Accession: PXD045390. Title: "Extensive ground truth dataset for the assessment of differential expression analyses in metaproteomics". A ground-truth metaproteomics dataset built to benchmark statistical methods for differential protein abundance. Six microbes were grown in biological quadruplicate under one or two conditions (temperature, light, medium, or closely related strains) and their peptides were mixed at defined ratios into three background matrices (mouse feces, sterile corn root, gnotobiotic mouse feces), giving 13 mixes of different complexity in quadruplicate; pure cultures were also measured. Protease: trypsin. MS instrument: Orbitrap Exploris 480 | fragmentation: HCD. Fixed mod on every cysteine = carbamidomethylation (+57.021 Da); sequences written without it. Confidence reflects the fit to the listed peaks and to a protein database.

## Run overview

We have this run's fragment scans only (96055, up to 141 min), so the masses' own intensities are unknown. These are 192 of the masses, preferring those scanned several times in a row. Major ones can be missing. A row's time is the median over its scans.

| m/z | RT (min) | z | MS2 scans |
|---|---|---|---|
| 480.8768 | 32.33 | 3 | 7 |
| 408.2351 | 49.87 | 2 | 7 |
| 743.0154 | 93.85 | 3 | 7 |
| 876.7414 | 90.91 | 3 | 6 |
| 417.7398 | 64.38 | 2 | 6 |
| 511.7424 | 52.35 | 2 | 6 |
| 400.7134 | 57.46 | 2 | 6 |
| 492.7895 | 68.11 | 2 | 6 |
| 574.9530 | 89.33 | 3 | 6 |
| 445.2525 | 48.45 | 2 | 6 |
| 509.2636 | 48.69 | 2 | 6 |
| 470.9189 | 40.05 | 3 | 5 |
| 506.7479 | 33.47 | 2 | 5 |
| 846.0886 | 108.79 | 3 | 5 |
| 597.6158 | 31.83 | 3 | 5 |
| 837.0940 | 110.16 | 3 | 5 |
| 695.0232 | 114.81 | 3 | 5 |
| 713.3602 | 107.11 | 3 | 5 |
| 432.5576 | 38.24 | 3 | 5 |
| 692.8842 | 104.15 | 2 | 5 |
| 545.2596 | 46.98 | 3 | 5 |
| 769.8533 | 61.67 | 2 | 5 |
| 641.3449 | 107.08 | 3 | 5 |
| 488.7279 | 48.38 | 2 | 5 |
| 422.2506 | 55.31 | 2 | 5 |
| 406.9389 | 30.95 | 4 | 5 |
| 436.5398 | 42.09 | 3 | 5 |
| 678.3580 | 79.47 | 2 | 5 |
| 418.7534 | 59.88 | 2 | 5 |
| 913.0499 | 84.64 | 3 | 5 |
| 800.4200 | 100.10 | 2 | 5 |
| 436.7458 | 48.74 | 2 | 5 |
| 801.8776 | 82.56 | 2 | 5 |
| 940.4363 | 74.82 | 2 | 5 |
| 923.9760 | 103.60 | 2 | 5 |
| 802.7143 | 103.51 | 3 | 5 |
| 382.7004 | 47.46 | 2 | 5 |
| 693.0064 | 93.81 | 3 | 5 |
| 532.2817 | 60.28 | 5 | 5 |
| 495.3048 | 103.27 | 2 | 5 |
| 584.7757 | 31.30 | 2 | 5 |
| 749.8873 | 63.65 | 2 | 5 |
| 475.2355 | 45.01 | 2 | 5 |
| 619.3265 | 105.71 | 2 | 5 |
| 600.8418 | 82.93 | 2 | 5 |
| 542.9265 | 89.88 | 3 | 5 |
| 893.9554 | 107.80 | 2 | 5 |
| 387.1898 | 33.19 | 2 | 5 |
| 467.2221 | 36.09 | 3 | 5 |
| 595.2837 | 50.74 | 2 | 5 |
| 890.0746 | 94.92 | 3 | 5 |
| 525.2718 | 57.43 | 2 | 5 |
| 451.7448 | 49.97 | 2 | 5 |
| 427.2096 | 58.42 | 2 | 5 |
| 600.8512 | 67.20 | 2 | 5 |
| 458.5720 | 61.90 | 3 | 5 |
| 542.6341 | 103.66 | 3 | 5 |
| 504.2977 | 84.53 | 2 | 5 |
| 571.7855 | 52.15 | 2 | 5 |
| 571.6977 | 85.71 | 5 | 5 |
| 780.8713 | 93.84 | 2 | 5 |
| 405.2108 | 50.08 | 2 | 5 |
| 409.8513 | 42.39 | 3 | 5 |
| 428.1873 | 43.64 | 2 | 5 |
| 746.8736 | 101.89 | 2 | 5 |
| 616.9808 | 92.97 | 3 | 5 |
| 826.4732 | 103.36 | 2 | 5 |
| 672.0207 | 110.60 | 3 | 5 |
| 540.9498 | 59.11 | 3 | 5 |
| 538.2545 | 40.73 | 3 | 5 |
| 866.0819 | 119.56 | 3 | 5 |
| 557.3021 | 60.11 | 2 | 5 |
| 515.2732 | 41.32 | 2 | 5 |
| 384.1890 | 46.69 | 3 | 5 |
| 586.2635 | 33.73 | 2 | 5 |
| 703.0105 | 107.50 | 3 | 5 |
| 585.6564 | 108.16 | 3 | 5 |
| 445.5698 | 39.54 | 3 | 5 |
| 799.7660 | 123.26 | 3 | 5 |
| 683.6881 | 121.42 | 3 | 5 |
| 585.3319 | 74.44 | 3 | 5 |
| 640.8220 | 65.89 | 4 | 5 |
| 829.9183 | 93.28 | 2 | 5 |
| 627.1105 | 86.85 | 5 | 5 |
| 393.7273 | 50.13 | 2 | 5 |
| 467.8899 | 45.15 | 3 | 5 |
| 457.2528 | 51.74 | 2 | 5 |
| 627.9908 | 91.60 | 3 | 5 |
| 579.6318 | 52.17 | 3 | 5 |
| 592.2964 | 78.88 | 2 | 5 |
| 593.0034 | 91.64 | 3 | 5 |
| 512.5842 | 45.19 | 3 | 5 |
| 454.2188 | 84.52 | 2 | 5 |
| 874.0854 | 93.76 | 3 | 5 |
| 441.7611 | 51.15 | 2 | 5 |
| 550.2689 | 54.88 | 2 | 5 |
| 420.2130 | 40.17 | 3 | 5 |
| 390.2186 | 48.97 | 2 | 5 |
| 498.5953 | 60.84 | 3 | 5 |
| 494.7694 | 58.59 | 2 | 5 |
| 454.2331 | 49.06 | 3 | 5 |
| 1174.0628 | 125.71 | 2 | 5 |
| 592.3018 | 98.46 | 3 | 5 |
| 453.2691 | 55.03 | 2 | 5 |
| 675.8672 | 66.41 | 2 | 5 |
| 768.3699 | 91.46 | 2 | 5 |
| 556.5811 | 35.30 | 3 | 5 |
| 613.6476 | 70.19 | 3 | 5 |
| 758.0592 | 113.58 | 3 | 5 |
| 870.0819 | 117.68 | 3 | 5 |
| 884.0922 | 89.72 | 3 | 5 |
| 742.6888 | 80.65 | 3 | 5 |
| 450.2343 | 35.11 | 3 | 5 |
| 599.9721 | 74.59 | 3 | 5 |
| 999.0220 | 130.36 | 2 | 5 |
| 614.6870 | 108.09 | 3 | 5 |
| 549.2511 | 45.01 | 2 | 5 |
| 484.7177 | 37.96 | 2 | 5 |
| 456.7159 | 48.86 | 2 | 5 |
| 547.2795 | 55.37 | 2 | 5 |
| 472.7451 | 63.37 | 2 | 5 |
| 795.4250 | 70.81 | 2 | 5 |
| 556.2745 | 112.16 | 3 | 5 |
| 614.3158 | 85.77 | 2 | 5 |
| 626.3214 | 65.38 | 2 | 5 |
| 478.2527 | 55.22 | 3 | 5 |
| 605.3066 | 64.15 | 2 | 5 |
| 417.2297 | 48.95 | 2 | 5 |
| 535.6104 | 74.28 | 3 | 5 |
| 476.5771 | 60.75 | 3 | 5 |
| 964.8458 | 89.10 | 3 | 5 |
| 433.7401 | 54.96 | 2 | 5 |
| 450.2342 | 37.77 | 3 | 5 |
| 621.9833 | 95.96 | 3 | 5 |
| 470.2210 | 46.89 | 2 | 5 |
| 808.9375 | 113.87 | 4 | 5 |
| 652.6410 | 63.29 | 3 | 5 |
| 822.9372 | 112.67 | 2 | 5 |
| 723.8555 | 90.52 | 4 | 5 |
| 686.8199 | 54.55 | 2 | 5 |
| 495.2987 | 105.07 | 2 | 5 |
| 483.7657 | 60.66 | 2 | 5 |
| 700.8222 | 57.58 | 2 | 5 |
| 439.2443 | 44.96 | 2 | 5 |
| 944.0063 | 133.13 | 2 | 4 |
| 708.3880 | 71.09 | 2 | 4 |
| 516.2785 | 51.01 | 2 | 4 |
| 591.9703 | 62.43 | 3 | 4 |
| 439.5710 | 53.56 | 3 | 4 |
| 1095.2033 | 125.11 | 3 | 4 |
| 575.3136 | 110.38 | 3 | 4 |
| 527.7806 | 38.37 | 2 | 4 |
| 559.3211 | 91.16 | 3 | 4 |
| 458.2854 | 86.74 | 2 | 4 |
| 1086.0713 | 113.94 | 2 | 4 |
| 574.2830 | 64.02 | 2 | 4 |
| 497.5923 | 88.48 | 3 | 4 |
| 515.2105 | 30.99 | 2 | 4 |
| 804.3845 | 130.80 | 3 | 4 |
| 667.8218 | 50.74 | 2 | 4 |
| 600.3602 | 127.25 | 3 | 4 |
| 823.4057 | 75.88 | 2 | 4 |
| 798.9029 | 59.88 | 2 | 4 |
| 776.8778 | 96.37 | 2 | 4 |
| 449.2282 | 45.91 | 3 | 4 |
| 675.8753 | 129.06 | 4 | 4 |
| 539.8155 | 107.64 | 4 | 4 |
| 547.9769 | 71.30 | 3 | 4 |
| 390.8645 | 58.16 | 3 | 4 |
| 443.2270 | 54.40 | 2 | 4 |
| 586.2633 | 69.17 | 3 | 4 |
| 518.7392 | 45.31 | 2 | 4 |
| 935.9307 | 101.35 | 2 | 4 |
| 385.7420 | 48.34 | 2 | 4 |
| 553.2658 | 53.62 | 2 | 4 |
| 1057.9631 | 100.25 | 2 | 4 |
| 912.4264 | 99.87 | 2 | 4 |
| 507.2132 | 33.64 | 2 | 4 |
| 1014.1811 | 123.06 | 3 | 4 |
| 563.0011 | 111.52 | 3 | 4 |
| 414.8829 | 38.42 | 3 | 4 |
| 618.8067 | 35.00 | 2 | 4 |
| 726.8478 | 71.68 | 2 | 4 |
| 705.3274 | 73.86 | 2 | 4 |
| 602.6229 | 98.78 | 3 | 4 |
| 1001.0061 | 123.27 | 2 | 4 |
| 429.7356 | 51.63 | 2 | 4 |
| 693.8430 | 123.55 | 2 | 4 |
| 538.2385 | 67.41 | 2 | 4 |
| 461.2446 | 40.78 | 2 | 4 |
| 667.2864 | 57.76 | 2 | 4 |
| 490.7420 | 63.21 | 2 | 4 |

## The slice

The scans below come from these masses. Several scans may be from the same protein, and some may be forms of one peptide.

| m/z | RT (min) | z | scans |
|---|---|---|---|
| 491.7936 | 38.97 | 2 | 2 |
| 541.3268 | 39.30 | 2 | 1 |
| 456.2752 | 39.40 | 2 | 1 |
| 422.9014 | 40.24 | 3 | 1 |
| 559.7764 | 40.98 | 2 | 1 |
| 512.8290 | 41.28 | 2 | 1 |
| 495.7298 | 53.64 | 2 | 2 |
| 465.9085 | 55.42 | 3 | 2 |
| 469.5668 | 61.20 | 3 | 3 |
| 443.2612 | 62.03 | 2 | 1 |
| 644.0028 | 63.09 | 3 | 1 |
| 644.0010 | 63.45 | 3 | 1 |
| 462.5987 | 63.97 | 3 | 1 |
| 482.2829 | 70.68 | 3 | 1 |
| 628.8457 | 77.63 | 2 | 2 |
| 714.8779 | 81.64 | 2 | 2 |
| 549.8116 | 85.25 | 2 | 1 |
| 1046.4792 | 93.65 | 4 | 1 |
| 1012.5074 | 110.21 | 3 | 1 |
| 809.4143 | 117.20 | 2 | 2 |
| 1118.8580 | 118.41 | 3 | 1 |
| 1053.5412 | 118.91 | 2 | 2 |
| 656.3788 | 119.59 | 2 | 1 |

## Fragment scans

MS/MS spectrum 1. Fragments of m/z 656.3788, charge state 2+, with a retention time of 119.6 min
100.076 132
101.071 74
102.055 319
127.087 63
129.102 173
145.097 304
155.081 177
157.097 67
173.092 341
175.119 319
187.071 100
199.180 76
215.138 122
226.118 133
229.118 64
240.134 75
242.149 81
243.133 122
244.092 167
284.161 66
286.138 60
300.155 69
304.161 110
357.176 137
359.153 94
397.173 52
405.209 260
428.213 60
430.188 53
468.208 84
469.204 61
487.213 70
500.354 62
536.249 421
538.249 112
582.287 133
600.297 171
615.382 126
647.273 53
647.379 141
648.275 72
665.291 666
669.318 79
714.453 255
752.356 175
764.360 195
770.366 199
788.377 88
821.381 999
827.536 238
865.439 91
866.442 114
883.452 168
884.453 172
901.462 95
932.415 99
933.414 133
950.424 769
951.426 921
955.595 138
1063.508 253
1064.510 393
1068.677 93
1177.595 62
Ranked matches:
1. QDLQIVDLVLR (90%)
From: GTPase Der (der, Q1MDD6, Rhizobium johnstonii)
Peak labels:
- a1, 101.071
- y1, 175.119
- b2, 244.092
- b3, 357.176
- b4-NH3, 468.208
- y4, 500.354
- y5, 615.382
- parent-H2O 2+, 647.379
- y6, 714.453
- y7, 827.536
- y8, 955.595
- y9, 1068.677
Probably co-isolated: ATADAGLSTLIEGVEMTER [z=3] - b2 173.092, y2 304.161, b4 359.153, y3 405.209, b6 487.213, y4 536.249, b7 600.297, y5 665.291, y6 764.360, b9 788.377, y7 821.381, b10 901.462, y8 950.424, y9 1063.508

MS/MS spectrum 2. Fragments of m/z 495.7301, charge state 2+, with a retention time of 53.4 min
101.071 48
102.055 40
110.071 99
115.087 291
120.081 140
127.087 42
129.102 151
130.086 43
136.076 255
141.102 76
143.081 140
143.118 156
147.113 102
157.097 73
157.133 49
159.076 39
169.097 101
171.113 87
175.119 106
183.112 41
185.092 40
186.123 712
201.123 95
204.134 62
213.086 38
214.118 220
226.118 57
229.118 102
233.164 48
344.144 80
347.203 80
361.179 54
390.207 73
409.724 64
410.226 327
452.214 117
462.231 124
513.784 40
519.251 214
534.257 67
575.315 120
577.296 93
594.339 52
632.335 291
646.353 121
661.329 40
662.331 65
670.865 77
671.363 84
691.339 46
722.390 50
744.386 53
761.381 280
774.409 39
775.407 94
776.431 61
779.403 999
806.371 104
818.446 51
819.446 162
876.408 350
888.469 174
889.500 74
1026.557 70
Ranked matches:
1. SPDNPFEGK (90%)
From: GTPase Der (der, Q1MDD6, Rhizobium johnstonii)
Peak labels:
- immonium E, 102.055
- immonium F, 120.081
- y1-H2O, 129.102
- y1-NH3, 130.086
- y1, 147.113
- a2, 157.097
- b2, 185.092
- y2-H2O, 186.123
- y2, 204.134
- y8 2+, 452.214
- y4-H2O, 462.231
- y5, 577.296
- y6, 691.339
- y7, 806.371

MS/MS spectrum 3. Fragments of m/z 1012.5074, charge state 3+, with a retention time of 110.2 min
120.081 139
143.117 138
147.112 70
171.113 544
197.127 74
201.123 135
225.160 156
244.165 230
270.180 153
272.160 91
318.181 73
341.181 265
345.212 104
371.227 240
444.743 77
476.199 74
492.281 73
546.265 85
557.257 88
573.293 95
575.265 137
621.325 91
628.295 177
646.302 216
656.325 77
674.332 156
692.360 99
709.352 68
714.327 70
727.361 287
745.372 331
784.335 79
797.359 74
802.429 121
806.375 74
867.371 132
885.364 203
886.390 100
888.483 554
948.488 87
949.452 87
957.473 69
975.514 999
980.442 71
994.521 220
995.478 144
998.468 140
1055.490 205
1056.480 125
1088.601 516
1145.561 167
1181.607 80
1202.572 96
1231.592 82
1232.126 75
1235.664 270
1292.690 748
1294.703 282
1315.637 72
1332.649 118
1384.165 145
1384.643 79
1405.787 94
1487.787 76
Ranked matches:
1. VAVTSDTAPDKPCEGTIGFISPVAEFTPK picked at isotope +1 (99%)
From: HlyD family secretion protein (RL3680, Q1MD10, Rhizobium johnstonii)
Peak labels:
- immonium F, 120.081
- a2, 143.117
- y1, 147.112
- b2, 171.113
- int(PV), 197.127
- int(VT), 201.123
- y2, 244.165
- b3, 270.180
- int(AVT), 272.160
- int(IGF), 318.181
- int(PDK), 341.181
- y3, 345.212
- b4, 371.227
- y8 2+, 444.743
- y4, 492.281
- b6, 573.293
- y5, 621.325
- b7-H2O, 656.325
- b7, 674.332
- y6, 692.360
- b8-H2O, 727.361
- b8, 745.372
- b16-H2O 2+, 806.375
- y8, 888.483
- y9, 975.514
- y10, 1088.601
- y21 2+, 1145.561
- y11, 1235.664
- y12, 1292.690
- y25 2+, 1332.649
- y13, 1405.787

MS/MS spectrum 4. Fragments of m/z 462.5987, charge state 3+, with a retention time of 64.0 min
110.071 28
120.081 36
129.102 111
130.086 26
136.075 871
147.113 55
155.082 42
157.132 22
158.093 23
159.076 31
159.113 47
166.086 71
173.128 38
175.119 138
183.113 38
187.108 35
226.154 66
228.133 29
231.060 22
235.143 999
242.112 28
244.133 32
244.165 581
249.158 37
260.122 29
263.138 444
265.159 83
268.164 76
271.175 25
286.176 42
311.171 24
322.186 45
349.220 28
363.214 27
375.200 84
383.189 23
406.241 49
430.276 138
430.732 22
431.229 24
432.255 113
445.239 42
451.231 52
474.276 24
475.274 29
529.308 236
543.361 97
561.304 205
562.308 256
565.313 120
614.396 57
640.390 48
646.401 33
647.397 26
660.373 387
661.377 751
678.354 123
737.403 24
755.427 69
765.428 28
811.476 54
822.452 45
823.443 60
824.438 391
Ranked matches:
1. KLALVDDTPGVTR picked at isotope +1 (55%)
From: GTPase Der (der, Q1MDD6, Rhizobium johnstonii), if the peptide is right
Peak labels:
- y1-NH3, 158.093
- y1, 175.119
- y5 2+, 265.159
- y4, 432.255
- y5, 529.308
- b7, 755.427

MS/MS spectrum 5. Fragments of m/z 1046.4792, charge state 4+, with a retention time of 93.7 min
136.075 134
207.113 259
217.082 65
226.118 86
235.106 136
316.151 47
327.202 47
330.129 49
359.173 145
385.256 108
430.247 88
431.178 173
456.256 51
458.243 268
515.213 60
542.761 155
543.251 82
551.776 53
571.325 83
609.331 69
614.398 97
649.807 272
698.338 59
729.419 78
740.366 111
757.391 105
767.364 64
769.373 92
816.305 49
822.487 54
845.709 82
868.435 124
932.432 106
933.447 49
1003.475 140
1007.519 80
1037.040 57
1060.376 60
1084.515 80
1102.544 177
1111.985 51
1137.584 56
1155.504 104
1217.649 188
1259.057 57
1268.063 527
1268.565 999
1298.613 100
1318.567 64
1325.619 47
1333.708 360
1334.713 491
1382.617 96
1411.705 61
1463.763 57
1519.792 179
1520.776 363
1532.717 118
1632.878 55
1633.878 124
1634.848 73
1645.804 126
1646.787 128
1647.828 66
Ranked matches:
1. AYPEKEDVAVTDVDIPQSSDEGDEDEEPIYDDTKPLR picked at isotope +3 (85%)
From: GTPase Der (der, Q1MDD6, Rhizobium johnstonii)
Peak labels:
- immonium Y, 136.075
- a2, 207.113
- b2, 235.106
- int(VTD), 316.151
- int(TKP), 327.202
- int(DVD), 330.129
- y3, 385.256
- int(TDVD), 431.178
- int(PQSSD), 515.213
- b10-H2O 2+, 542.761
- b10 2+, 551.776
- y10 2+, 609.331
- y5, 614.398
- int(PEKEDV), 698.338
- y6, 729.419
- y22 3+, 845.709
- b8, 932.432
- b9, 1003.475
- y8, 1007.519
- b10, 1102.544
- y19 2+, 1111.985
- y20 2+, 1155.504
- y10, 1217.649
- y22-H2O 2+, 1259.057
- y22 2+, 1268.063
- y22 2+ isotope, 1268.565
- b14, 1532.717
- b15, 1645.804

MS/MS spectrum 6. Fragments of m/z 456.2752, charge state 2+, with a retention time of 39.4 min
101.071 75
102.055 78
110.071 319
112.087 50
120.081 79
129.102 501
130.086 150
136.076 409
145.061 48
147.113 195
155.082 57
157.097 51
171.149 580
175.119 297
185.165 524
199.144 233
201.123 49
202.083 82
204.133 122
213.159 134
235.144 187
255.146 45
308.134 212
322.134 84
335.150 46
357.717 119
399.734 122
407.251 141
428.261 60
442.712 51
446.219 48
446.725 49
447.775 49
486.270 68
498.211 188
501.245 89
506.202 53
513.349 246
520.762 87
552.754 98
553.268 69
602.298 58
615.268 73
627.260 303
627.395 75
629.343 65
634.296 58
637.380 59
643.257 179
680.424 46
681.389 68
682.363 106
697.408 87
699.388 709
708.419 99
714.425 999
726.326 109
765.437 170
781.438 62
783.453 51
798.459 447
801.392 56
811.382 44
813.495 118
Ranked matches:
1. IVGRPNAGK (99%)
From: GTPase Der (der, Q1MDD6, Rhizobium johnstonii)
Peak labels:
- immonium R-NH3, 112.087
- y1-H2O, 129.102
- y1-NH3, 130.086
- y1, 147.113
- a2, 185.165
- y2, 204.133
- b2, 213.159
- y8 2+, 399.734
- y5, 486.270
- b6, 637.380
- a7, 680.424
- y7-NH3, 682.363
- y7, 699.388
- b7, 708.419
- b8, 765.437
- y8-NH3, 781.438
- y8, 798.459

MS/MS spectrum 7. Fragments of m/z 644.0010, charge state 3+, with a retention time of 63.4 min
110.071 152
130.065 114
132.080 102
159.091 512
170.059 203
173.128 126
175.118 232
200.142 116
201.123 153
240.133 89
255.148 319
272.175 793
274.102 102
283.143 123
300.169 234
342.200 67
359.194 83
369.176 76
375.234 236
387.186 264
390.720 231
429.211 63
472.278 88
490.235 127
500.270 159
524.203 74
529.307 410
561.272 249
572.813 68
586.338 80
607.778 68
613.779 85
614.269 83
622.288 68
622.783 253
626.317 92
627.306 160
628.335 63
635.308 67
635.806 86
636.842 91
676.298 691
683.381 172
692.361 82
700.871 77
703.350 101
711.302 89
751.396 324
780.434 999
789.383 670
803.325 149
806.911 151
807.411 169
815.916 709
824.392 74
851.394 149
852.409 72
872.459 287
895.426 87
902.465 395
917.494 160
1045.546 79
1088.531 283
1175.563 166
Ranked matches:
1. WLETQQVQHPPPAVSGR (99%)
From: GTPase Der (der, Q1MDD6, Rhizobium johnstonii)
Peak labels:
- immonium H, 110.071
- immonium W, 159.091
- y1, 175.118
- a2, 272.175
- b2, 300.169
- y8 2+, 390.720
- b3, 429.211
- y11 2+, 572.813
- y12-NH3 2+, 628.335
- y12 2+, 636.842
- y7, 683.381
- y13-NH3 2+, 692.361
- y13 2+, 700.871
- y14 2+, 751.396
- y8, 780.434
- y15-H2O 2+, 806.911
- y15-H2O 2+ isotope, 807.411
- y15 2+, 815.916
- y16 2+, 872.459
- y9, 917.494
- y10, 1045.546
Probably co-isolated: LSGELLDASNNR [z=2] - b2 201.123, b4 387.186, y4 490.235, b5 500.270, y5 561.272, y6 676.298, y7 789.383, y8 902.465, y10 1088.531, y11 1175.563

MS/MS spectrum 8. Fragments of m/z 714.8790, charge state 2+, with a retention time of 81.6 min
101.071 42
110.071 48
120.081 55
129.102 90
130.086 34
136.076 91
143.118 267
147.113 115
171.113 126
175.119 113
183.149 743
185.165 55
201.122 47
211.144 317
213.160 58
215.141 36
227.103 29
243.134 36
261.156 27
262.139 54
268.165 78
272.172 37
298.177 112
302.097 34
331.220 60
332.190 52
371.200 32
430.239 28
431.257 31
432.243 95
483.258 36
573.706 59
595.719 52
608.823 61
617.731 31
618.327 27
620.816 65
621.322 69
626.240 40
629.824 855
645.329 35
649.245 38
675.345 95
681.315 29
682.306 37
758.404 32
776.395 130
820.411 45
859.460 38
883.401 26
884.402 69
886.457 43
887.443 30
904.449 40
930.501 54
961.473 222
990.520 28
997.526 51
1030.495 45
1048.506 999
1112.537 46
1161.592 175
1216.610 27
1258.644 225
Ranked matches:
1. AVPISGQTGWGLDK (99%)
From: GTPase Der (der, Q1MDD6, Rhizobium johnstonii)
Peak labels:
- immonium Q, 101.071
- y1-H2O, 129.102
- y1-NH3, 130.086
- a2, 143.118
- y1, 147.113
- b2, 171.113
- int(PI-CO), 183.149
- int(IS), 201.122
- int(PI), 211.144
- y2, 262.139
- b3, 268.165
- int(PIS), 298.177
- y4, 432.243
- int(PISGQ), 483.258
- y5, 618.327
- y12-H2O 2+, 620.816
- y12-H2O 2+ isotope, 621.322
- y12 2+, 629.824
- y6, 675.345
- y7, 776.395
- y8, 904.449
- y9, 961.473
- y10-H2O, 1030.495
- y10, 1048.506
- y11, 1161.592
- y12, 1258.644

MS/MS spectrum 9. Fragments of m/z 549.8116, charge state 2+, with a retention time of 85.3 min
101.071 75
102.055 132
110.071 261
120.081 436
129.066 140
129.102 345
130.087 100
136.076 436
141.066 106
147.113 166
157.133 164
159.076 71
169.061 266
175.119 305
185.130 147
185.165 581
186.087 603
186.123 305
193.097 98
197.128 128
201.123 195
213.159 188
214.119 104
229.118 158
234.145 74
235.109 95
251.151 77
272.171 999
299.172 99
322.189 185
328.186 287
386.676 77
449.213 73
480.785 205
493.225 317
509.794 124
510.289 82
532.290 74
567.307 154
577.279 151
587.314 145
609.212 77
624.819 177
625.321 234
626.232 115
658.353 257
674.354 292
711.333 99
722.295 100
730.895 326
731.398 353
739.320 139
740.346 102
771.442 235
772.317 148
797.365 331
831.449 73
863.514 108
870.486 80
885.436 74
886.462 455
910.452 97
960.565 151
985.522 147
Ranked matches:
1. IVDLASIDPR (99%)
From: ATP-binding component of phosphate uptake ABC transporter (RL0172, Q1MMZ1, Rhizobium johnstonii)
Peak labels:
- y1, 175.119
- a2, 185.165
- b2, 213.159
- y2, 272.171
- b3, 328.186
- y5, 587.314
- y6, 658.353
- y7, 771.442
- y8, 886.462
- y9, 985.522
Probably co-isolated: DNGMHALIGYDDLSK [z=3] - y1 147.113, y2 234.145, y5 577.279, b6 626.232, b7 739.320, y6 740.346, y7 797.365, y8 910.452

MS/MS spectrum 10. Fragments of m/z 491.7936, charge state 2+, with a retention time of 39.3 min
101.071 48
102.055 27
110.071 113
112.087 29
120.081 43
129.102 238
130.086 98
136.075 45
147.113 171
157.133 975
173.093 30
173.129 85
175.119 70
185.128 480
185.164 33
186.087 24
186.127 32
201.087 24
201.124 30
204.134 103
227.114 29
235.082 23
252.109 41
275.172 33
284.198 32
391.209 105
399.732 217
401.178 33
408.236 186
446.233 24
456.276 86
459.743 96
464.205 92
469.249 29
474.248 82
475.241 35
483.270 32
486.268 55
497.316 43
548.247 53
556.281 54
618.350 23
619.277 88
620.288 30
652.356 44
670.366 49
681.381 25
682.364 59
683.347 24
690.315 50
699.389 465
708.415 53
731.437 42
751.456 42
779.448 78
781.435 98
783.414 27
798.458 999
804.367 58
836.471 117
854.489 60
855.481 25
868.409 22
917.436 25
Against scan 6, this peptide measures about 71.04 Da heavier. Shared peaks include scan 6's y1, y2, y5, y7, y8 and y8 2+. Shifted by that mass: scan 6's b2 to 284.198 (b3 here), b6 to 708.415 (b7 here), b7 to 779.448 (b8 here), b8 to 836.471 (b9 here).
Ranked matches:
1. AIVGRPNAGK (99%)
From: GTPase Der (der, Q1MDD6, Rhizobium johnstonii)
Peak labels:
- immonium R-NH3, 112.087
- y1-H2O, 129.102
- y1-NH3, 130.086
- y1, 147.113
- a2, 157.133
- b2, 185.128
- int(NA), 186.087
- y2, 204.134
- y3, 275.172
- b3, 284.198
- y8 2+, 399.732
- y9 2+, 456.276
- y5, 486.268
- b5, 497.316
- y7-NH3, 682.364
- y7, 699.389
- b7, 708.415
- a8, 751.456
- b8, 779.448
- y8-NH3, 781.435
- y8, 798.458
- b9, 836.471

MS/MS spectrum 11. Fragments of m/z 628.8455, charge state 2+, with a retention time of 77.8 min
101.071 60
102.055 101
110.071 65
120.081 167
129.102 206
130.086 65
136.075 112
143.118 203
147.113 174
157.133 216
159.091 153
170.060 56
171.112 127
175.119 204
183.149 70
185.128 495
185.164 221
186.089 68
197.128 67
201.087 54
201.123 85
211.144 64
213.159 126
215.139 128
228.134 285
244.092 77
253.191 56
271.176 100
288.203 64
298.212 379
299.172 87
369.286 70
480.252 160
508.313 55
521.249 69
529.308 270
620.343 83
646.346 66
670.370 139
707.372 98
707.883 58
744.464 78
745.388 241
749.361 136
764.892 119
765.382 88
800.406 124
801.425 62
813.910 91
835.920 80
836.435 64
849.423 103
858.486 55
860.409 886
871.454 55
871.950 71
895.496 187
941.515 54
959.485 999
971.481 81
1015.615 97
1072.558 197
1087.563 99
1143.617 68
Ranked matches:
1. LALVDDTPGVTR (99%)
From: GTPase Der (der, Q1MDD6, Rhizobium johnstonii)
Peak labels:
- a2, 157.133
- y1, 175.119
- b2, 185.128
- int(LV-CO), 185.164
- int(VT), 201.123
- int(LV), 213.159
- b3, 298.212
- y5, 529.308
- y7, 745.388
- y8, 860.409
- y9, 959.485
- y10, 1072.558
- y11, 1143.617

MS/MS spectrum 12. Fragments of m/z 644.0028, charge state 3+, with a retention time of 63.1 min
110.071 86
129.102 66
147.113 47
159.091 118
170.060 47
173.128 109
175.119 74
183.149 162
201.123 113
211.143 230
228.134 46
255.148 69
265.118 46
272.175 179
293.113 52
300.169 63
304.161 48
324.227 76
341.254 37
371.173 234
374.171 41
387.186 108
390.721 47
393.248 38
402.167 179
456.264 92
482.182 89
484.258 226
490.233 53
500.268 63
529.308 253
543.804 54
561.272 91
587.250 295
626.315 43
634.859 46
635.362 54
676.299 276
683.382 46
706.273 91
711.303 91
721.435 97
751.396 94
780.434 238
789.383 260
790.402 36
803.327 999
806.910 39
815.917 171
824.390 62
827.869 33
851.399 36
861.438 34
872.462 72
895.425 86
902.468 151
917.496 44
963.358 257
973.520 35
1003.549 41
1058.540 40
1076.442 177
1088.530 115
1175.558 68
Same precursor as scan 7 and at about the same time. The peaks in common include that scan's y1, y7, y8, y8 2+, y9, y14 2+, y15 2+ and y16 2+.
Ranked matches:
1. WLETQQVQHPPPAVSGR (90%)
From: GTPase Der (der, Q1MDD6, Rhizobium johnstonii)
Peak labels:
- immonium H, 110.071
- immonium W, 159.091
- y1, 175.119
- a2, 272.175
- b2, 300.169
- y8 2+, 390.721
- y7, 683.382
- y14 2+, 751.396
- y8, 780.434
- y15-H2O 2+, 806.910
- y15 2+, 815.917
- y16 2+, 872.462
- y9, 917.496
Probably co-isolated: LSGELLDASNNR [z=2] - b2 201.123, b4 387.186, y4 490.233, b5 500.268, y5 561.272, y6 676.299, y7 789.383, y8 902.468, y10 1088.530, y11 1175.558

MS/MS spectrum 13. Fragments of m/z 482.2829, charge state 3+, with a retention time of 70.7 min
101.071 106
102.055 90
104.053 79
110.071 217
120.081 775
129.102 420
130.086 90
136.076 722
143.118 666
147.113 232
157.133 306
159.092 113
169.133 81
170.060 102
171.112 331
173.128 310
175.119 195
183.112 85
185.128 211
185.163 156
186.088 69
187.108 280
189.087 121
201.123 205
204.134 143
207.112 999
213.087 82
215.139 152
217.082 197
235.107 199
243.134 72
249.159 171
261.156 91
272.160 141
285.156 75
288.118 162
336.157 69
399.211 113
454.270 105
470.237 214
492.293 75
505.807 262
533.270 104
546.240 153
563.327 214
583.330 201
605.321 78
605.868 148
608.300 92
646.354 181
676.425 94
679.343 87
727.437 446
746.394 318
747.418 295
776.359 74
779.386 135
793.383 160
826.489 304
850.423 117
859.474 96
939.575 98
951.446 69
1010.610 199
Ranked matches:
1. SFTVAIVGRPNVGK (99%)
From: GTPase Der (der, Q1MDD6, Rhizobium johnstonii)
Peak labels:
- immonium F, 120.081
- y1-H2O, 129.102
- y1-NH3, 130.086
- y1, 147.113
- y2-NH3, 187.108
- y2, 204.134
- a2, 207.112
- b2, 235.107
- int(TVA), 272.160
- b3, 336.157
- y10 2+, 505.807
- y12 2+, 605.868
- y8, 826.489
- y9, 939.575
- y10, 1010.610
Probably co-isolated: IYDKTNDTLIYLAHSR [z=4] - y1 175.119, y3 399.211, y5 583.330, y6 746.394, y7 859.474, b8 951.446

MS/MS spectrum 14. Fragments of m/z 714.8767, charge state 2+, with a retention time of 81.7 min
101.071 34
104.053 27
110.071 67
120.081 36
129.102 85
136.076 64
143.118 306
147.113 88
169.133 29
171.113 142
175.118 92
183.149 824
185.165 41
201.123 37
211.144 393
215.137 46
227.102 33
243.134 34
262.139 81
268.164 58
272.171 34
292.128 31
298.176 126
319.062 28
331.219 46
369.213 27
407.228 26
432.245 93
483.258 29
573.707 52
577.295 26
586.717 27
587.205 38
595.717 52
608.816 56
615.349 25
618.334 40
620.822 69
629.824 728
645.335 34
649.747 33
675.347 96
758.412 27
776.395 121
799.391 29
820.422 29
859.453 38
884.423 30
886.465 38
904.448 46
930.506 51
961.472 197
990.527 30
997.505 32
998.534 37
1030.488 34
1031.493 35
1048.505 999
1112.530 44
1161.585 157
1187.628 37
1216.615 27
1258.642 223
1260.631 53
The same precursor as scan 8 and at about the same time. The peaks in common include that scan's y6, y7, y8, y9, y10, y11, y12 and y12 2+.
Ranked matches:
1. AVPISGQTGWGLDK (99%)
From: GTPase Der (der, Q1MDD6, Rhizobium johnstonii)
Peak labels:
- immonium Q, 101.071
- y1-H2O, 129.102
- a2, 143.118
- y1, 147.113
- b2, 171.113
- int(PI-CO), 183.149
- int(IS), 201.123
- int(PI), 211.144
- y2, 262.139
- b3, 268.164
- int(PIS), 298.176
- y4, 432.245
- int(PISGQ), 483.258
- y12-H2O 2+, 620.822
- y12 2+, 629.824
- y6, 675.347
- y7, 776.395
- y8, 904.448
- y9, 961.472
- b10, 997.505
- y10-H2O, 1030.488
- y10-H2O isotope, 1031.493
- y10, 1048.505
- y11, 1161.585
- y12, 1258.642

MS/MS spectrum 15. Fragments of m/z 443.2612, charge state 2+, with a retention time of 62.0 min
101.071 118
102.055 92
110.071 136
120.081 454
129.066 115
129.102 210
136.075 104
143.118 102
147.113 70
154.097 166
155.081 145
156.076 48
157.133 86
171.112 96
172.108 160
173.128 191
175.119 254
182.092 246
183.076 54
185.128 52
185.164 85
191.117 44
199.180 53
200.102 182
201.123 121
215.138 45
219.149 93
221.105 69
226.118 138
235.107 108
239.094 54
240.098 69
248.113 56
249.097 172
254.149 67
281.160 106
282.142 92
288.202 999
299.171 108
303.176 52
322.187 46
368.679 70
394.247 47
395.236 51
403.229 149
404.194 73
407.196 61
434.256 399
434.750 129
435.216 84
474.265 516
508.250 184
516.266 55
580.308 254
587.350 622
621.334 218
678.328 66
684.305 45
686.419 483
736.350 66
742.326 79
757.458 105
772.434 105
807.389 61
Ranked matches:
1. QAVLADLR (98%)
From: GTPase Der (der, Q1MDD6, Rhizobium johnstonii)
Peak labels:
- a1, 101.071
- int(AV-CO), 143.118
- int(LA-CO), 157.133
- int(AV), 171.112
- a2, 172.108
- y1, 175.119
- b2-H2O, 182.092
- b2-NH3, 183.076
- int(LA), 185.128
- b2, 200.102
- b3-H2O, 281.160
- b3-NH3, 282.142
- y2, 288.202
- b3, 299.171
- b4-H2O, 394.247
- y3, 403.229
- parent-H2O 2+, 434.256
- parent-NH3 2+, 434.750
- y4, 474.265
- b6-H2O, 580.308
- y5, 587.350
- y6, 686.419
- y7, 757.458

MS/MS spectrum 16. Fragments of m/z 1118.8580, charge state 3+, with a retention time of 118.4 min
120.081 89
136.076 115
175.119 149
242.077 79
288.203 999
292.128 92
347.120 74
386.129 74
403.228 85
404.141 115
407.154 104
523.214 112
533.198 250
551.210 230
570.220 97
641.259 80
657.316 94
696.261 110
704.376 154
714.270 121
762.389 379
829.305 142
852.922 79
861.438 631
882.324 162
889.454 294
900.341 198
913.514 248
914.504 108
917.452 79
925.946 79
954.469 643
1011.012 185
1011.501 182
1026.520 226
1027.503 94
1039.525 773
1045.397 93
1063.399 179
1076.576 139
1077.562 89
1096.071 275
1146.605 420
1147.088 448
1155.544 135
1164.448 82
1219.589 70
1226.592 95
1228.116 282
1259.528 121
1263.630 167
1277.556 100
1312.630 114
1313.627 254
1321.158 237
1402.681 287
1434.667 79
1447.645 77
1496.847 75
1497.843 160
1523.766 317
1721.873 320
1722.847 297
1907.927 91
Ranked matches:
1. GSDSGFYDAYTLGLGEPTPISAEHGQGMLDLR (50%)
2. GSDSGFYDAYTLGLGEPTPISAEHGQGMIDLR (50%)
Leucine and isoleucine cannot be told apart here.
From: GTPase Der (der, Q1MDD6, Rhizobium johnstonii)
Peak labels for the leading candidate:
- immonium F, 120.081
- immonium Y, 136.076
- y1, 175.119
- b3-H2O, 242.077
- y2, 288.203
- int(SGF), 292.128
- b4, 347.120
- b5-H2O, 386.129
- y3, 403.228
- b5, 404.141
- int(DSGF), 407.154
- a6, 523.214
- b6-H2O, 533.198
- b6, 551.210
- y12 2+, 657.316
- b7-H2O, 696.261
- y6, 704.376
- b7, 714.270
- y14 2+, 762.389
- b8, 829.305
- y16-NH3 2+, 852.922
- y16 2+, 861.438
- b9-H2O, 882.324
- y8, 889.454
- b9, 900.341
- y17-NH3 2+, 917.452
- y17 2+, 925.946
- y18 2+, 954.469
- y19 2+, 1011.012
- y9, 1026.520
- y20 2+, 1039.525
- b10-H2O, 1045.397
- b10, 1063.399
- y21 2+, 1096.071
- y22 2+, 1146.605
- y10, 1155.544
- b11, 1164.448
- y23-NH3 2+, 1219.589
- y11, 1226.592
- y23 2+, 1228.116
- b12-H2O, 1259.528
- y24 2+, 1263.630
- b12, 1277.556
- y25-NH3 2+, 1312.630
- y12, 1313.627
- y25 2+, 1321.158
- y26 2+, 1402.681
- b14, 1447.645
- y14, 1523.766
- y16, 1721.873
- y18, 1907.927

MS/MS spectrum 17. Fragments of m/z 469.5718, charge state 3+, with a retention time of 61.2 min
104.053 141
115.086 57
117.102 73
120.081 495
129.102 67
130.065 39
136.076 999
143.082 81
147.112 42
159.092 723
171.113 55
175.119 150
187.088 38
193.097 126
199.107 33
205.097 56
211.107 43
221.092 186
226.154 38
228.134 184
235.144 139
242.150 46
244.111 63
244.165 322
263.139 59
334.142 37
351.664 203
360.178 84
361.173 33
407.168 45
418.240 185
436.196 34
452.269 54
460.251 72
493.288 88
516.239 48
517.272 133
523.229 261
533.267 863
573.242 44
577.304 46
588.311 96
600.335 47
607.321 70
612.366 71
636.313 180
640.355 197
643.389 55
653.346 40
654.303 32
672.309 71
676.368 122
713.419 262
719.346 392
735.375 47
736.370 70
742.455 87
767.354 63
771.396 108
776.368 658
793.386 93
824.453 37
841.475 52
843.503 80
Ranked matches:
1. ARPPAFMISCTR (99%)
From: GTPase Der (der, Q1MDD6, Rhizobium johnstonii)
Peak labels:
- immonium M, 104.053
- immonium F, 120.081
- y1, 175.119
- y3, 436.196
- b5, 493.288
- y4, 523.229
- y5, 636.313
- b6, 640.355
- y6, 767.354
- b7, 771.396
Probably co-isolated: YGWGEATR [z=2] - b2 221.092, b3 407.168, y5 533.267, y6 719.346, y7 776.368

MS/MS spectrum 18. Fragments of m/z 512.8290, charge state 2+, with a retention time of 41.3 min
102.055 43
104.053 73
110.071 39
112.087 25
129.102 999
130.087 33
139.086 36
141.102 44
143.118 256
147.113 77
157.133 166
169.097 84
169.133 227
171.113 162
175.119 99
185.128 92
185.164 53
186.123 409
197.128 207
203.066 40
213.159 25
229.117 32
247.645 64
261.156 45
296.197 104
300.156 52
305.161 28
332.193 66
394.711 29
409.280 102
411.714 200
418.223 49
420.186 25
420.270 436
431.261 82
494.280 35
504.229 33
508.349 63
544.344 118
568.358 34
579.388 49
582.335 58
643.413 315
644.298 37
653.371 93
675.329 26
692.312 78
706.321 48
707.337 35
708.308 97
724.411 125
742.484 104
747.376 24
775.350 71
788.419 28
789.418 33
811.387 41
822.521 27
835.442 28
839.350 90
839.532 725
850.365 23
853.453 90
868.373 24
Ranked matches:
1. GKPVVLVANK (99%)
From: GTPase Der (der, Q1MDD6, Rhizobium johnstonii)
Peak labels:
- y1-H2O, 129.102
- y1-NH3, 130.087
- y1, 147.113
- b2-NH3, 169.097
- b2, 186.123
- y2, 261.156
- int(PVV), 296.197
- y3, 332.193
- int(PVVL), 409.280
- y8 2+, 420.270
- y4, 431.261
- int(PVVLV), 508.349
- y5, 544.344
- int(PVVLVA), 579.388
- y6, 643.413
- y7, 742.484
- y8, 839.532
Probably co-isolated: GLEAAANHIK [z=2] - b2 171.113, b3 300.156, y5 582.335, y6 653.371, y7 724.411, y8 853.453

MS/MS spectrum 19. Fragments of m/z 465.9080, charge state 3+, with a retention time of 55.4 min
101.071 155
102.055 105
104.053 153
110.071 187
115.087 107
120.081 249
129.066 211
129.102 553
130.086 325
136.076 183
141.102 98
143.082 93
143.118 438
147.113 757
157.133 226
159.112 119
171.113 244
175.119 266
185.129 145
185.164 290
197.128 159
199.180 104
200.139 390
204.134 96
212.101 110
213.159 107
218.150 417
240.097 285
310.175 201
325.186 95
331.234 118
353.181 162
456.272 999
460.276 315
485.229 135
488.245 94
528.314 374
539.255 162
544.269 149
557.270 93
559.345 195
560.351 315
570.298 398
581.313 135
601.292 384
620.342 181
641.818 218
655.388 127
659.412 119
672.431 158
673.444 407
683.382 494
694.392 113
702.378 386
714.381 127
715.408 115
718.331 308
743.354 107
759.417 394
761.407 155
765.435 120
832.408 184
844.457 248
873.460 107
Ranked matches:
1. LAELHADEGDVVK (90%)
From: HlyD family secretion protein (RL3680, Q1MD10, Rhizobium johnstonii)
Peak labels:
- immonium E, 102.055
- immonium H, 110.071
- y1-H2O, 129.102
- y1-NH3, 130.086
- y1, 147.113
- a2, 157.133
- b2, 185.129
- y4, 460.276
- y9 2+, 485.229
- y12 2+, 641.818
- y7-H2O, 743.354
- y8, 832.408

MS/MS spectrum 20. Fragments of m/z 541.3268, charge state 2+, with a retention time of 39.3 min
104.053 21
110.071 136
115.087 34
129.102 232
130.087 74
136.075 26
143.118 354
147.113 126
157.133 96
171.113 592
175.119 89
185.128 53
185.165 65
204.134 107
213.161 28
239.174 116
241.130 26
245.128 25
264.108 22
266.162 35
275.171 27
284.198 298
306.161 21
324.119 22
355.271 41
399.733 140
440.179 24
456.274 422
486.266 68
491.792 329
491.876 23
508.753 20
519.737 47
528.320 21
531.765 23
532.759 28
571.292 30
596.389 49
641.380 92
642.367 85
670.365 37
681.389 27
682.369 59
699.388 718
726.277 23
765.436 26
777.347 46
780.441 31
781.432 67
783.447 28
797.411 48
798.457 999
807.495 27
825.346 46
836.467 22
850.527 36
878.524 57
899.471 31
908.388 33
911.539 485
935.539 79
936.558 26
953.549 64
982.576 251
Relative to scan 10, this peptide measures about 99.07 Da heavier. Shared peaks include that scan's y1, y2, y3, y5, y7, y8, y8 2+ and y9 2+. Moved by the same mass: scan 10's b2 to 284.198 (b3 here), b5 to 596.389 (b6 here), b8 to 878.524 (b9 here), b9 to 935.539 (b10 here).
Ranked matches:
1. VAIVGRPNAGK (99%)
From: GTPase Der (der, Q1MDD6, Rhizobium johnstonii)
Peak labels:
- y1-H2O, 129.102
- y1-NH3, 130.087
- a2, 143.118
- y1, 147.113
- int(AI-CO), 157.133
- b2, 171.113
- int(AI), 185.128
- int(IV-CO), 185.165
- y2, 204.134
- int(IV), 213.161
- y3, 275.171
- b3, 284.198
- y8 2+, 399.733
- y9 2+, 456.274
- y5, 486.266
- y10 2+, 491.792
- b6, 596.389
- y6, 642.367
- y7-NH3, 682.369
- y7, 699.388
- y8-NH3, 781.432
- y8, 798.457
- a9, 850.527
- b9, 878.524
- y9, 911.539
- b10, 935.539
- y10, 982.576

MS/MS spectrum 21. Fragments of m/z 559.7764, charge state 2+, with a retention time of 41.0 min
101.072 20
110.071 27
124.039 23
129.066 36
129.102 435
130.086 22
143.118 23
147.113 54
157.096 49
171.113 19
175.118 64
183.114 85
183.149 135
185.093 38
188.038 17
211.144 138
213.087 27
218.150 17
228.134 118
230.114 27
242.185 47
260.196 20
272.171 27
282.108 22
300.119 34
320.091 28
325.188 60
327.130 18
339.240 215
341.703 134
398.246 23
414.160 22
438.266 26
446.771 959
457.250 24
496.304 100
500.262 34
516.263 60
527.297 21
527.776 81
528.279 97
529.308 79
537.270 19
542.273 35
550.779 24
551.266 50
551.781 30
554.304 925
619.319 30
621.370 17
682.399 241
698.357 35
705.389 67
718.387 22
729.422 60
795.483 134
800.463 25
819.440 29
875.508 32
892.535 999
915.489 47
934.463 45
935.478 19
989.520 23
Compared with scan 2, this peptide measures about 128.09 Da heavier. The peaks in common include that scan's b2 and y1. Moved by the same mass, divided by the ion's charge: that scan's y5 to 705.389 (y6 here), y6 to 819.440 (y7 here), y7 to 934.463 (y8 here), y8 2+ to 516.263 (y9 2+ here).
Ranked matches:
1. SPDNPFEGKK (90%)
From: GTPase Der (der, Q1MDD6, Rhizobium johnstonii)
Peak labels:
- y1-H2O, 129.102
- y1-NH3, 130.086
- y1, 147.113
- a2, 157.096
- b2, 185.093
- b3-H2O, 282.108
- b3, 300.119
- b4, 414.160
- y9 2+, 516.263
- parent-H2O 2+, 550.779
- parent-NH3 2+, 551.266
- y6, 705.389
- y7, 819.440
- y8, 934.463
Probably co-isolated: GAVPLKPGQPR [z=2] - b2 129.066, y1 175.118, b3 228.134, y2 272.171, b4 325.188, y4 457.250, y5 554.304, y6 682.399, y7 795.483, y8 892.535

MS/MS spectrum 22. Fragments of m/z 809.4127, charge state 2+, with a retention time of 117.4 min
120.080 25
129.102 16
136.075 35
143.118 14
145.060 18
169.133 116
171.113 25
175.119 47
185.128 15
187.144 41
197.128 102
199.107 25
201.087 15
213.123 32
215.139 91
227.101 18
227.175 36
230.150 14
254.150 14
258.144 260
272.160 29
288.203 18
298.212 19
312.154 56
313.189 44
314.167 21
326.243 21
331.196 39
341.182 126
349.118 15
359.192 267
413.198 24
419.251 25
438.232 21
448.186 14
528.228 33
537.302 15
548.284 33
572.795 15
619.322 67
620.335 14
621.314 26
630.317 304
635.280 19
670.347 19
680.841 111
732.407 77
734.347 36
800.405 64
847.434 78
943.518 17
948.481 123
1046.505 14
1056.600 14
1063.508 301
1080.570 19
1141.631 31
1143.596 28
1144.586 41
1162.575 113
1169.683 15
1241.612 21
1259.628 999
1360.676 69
Ranked matches:
1. SGLTPVDTDLAEMLR (99%)
From: GTPase Der (der, Q1MDD6, Rhizobium johnstonii)
Peak labels:
- int(GL-CO), 143.118
- b2, 145.060
- int(PV-CO), 169.133
- int(GL), 171.113
- y1, 175.119
- int(LA), 185.128
- int(LT-CO), 187.144
- int(PV), 197.128
- int(TP), 199.107
- int(AE), 201.087
- int(LT), 215.139
- a3, 230.150
- int(GLT-H2O), 254.150
- b3, 258.144
- int(GLT), 272.160
- y2, 288.203
- int(PVD), 312.154
- a4, 331.196
- b4-H2O, 341.182
- b4, 359.192
- b5-H2O, 438.232
- int(PVDTD), 528.228
- b6-H2O, 537.302
- y4, 548.284
- y5, 619.322
- y11-H2O 2+, 621.314
- y11 2+, 630.317
- y12 2+, 680.841
- y6, 732.407
- parent-H2O 2+, 800.405
- y7, 847.434
- y8, 948.481
- y9, 1063.508
- y10, 1162.575
- y11-H2O, 1241.612
- y11, 1259.628
- y12, 1360.676

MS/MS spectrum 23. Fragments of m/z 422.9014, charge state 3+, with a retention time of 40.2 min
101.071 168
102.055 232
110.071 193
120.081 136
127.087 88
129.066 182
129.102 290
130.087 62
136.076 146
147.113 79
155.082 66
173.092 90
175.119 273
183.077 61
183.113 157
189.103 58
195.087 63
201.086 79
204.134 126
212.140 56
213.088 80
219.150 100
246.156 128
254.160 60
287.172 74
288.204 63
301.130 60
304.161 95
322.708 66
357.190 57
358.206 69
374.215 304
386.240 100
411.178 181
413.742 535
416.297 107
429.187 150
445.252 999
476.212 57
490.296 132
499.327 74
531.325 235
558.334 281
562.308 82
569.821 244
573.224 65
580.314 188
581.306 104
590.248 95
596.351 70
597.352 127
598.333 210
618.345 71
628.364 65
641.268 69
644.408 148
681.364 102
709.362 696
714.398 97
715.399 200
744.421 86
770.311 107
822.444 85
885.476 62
Ranked matches:
1. AGPRPTEIAQAR (99%)
From: HlyD family secretion protein (RL3680, Q1MD10, Rhizobium johnstonii)
Peak labels:
- a2, 101.071
- immonium E, 102.055
- int(GP-CO), 127.087
- b2, 129.066
- int(GP), 155.082
- y1, 175.119
- y2, 246.156
- int(PR), 254.160
- y3-NH3, 357.190
- y3, 374.215
- y4, 445.252
- y5, 558.334
- b6-H2O, 562.308
- y10 2+, 569.821
- b6, 580.314
- int(PRPTE), 581.306
- y11 2+, 598.333
- a7, 681.364
- b7, 709.362
- b8, 822.444
- y8, 885.476

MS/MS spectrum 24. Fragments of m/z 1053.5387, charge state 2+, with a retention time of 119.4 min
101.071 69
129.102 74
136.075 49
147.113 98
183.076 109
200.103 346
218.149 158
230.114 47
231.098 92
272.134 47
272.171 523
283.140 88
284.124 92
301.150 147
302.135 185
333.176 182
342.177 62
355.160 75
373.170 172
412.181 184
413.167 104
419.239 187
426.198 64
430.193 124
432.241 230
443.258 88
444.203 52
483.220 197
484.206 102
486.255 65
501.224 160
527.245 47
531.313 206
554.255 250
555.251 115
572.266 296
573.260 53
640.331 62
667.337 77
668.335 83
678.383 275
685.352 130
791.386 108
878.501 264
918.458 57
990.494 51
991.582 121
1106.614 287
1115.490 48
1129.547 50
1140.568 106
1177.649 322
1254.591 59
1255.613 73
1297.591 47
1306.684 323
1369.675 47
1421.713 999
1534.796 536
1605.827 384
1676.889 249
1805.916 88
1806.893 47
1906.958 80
Ranked matches:
1. AQTEAAIDEADLSLFVVDAK (99%)
From: GTPase Der (der, Q1MDD6, Rhizobium johnstonii)
Peak labels:
- immonium Q, 101.071
- y1-H2O, 129.102
- y1, 147.113
- b2-NH3, 183.076
- b2, 200.103
- y2, 218.149
- int(QT), 230.114
- int(TE), 231.098
- b3-H2O, 283.140
- b3-NH3, 284.124
- b3, 301.150
- int(TEA), 302.135
- y3, 333.176
- int(TEAA), 373.170
- b4-H2O, 412.181
- b4-NH3, 413.167
- b4, 430.193
- y4, 432.241
- b5-H2O, 483.220
- b5-NH3, 484.206
- b5, 501.224
- y5, 531.313
- b6-H2O, 554.255
- b6, 572.266
- b7-H2O, 667.337
- y6, 678.383
- b7, 685.352
- y8, 878.501
- y9, 991.582
- y10, 1106.614
- b11, 1115.490
- y11, 1177.649
- b13-H2O, 1297.591
- y12, 1306.684
- y13, 1421.713
- y14, 1534.796
- y15, 1605.827
- y16, 1676.889
- y17, 1805.916
- y18, 1906.958

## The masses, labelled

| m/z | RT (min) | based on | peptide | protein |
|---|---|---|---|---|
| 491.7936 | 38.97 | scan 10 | AIVGRPNAGK | der |
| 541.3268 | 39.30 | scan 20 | VAIVGRPNAGK | der |
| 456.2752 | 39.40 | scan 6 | IVGRPNAGK | der |
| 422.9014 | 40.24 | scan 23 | AGPRPTEIAQAR | HlyD family secretion protein (Q1MD10) |
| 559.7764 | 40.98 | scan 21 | SPDNPFEGKK | der |
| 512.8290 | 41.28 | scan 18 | GKPVVLVANK | der |
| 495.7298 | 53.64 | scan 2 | SPDNPFEGK | der |
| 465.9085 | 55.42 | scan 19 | LAELHADEGDVVK | HlyD family secretion protein (Q1MD10) |
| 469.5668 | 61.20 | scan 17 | ARPPAFMISCTR | der |
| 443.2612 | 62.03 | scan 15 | QAVLADLR | der |
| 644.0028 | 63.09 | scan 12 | WLETQQVQHPPPAVSGR | der |
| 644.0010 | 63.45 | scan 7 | WLETQQVQHPPPAVSGR | der |
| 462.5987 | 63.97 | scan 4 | KLALVDDTPGVTR picked at isotope +1 (uncertain) | der, if the peptide is right |
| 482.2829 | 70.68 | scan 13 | SFTVAIVGRPNVGK | der |
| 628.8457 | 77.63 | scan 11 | LALVDDTPGVTR | der |
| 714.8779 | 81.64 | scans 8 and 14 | AVPISGQTGWGLDK | der |
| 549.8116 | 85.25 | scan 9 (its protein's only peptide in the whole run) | IVDLASIDPR | ATP-binding component of phosphate uptake ABC transporter (Q1MMZ1) (rests on one peptide) |
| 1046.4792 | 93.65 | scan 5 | AYPEKEDVAVTDVDIPQSSDEGDEDEEPIYDDTKPLR picked at isotope +3 | der |
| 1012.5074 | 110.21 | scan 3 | VAVTSDTAPDKPCEGTIGFISPVAEFTPK picked at isotope +1 | HlyD family secretion protein (Q1MD10) |
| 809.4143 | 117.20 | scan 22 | SGLTPVDTDLAEMLR | der |
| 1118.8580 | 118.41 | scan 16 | GSDSGFYDAYTLGLGEPTPISAEHGQGMLDLR (I or L uncertain) | der |
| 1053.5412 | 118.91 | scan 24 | AQTEAAIDEADLSLFVVDAK | der |
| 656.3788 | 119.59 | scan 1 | QDLQIVDLVLR | der |

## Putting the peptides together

- Scans 1, 2, 5, 6, 7, 8, 10, 11, 12, 13, 14, 15, 16, 17, 18, 20, 21, 22 and 24: 17 peptides of GTPase Der (der, Q1MDD6, Rhizobium johnstonii). These scans cover residues 2-15, 27-38, 74-108, 111-120, 125-156, 168-215, 301-311, 330-337, 352-365, 389-405, 417-428 and 461-470 of its 473 residues. Scan 4 may belong here too.
- Scans 3, 19 and 23: 3 peptides of HlyD family secretion protein (RL3680, Q1MD10, Rhizobium johnstonii). These scans cover residues 59-71, 107-118 and 265-293 of its 337 residues.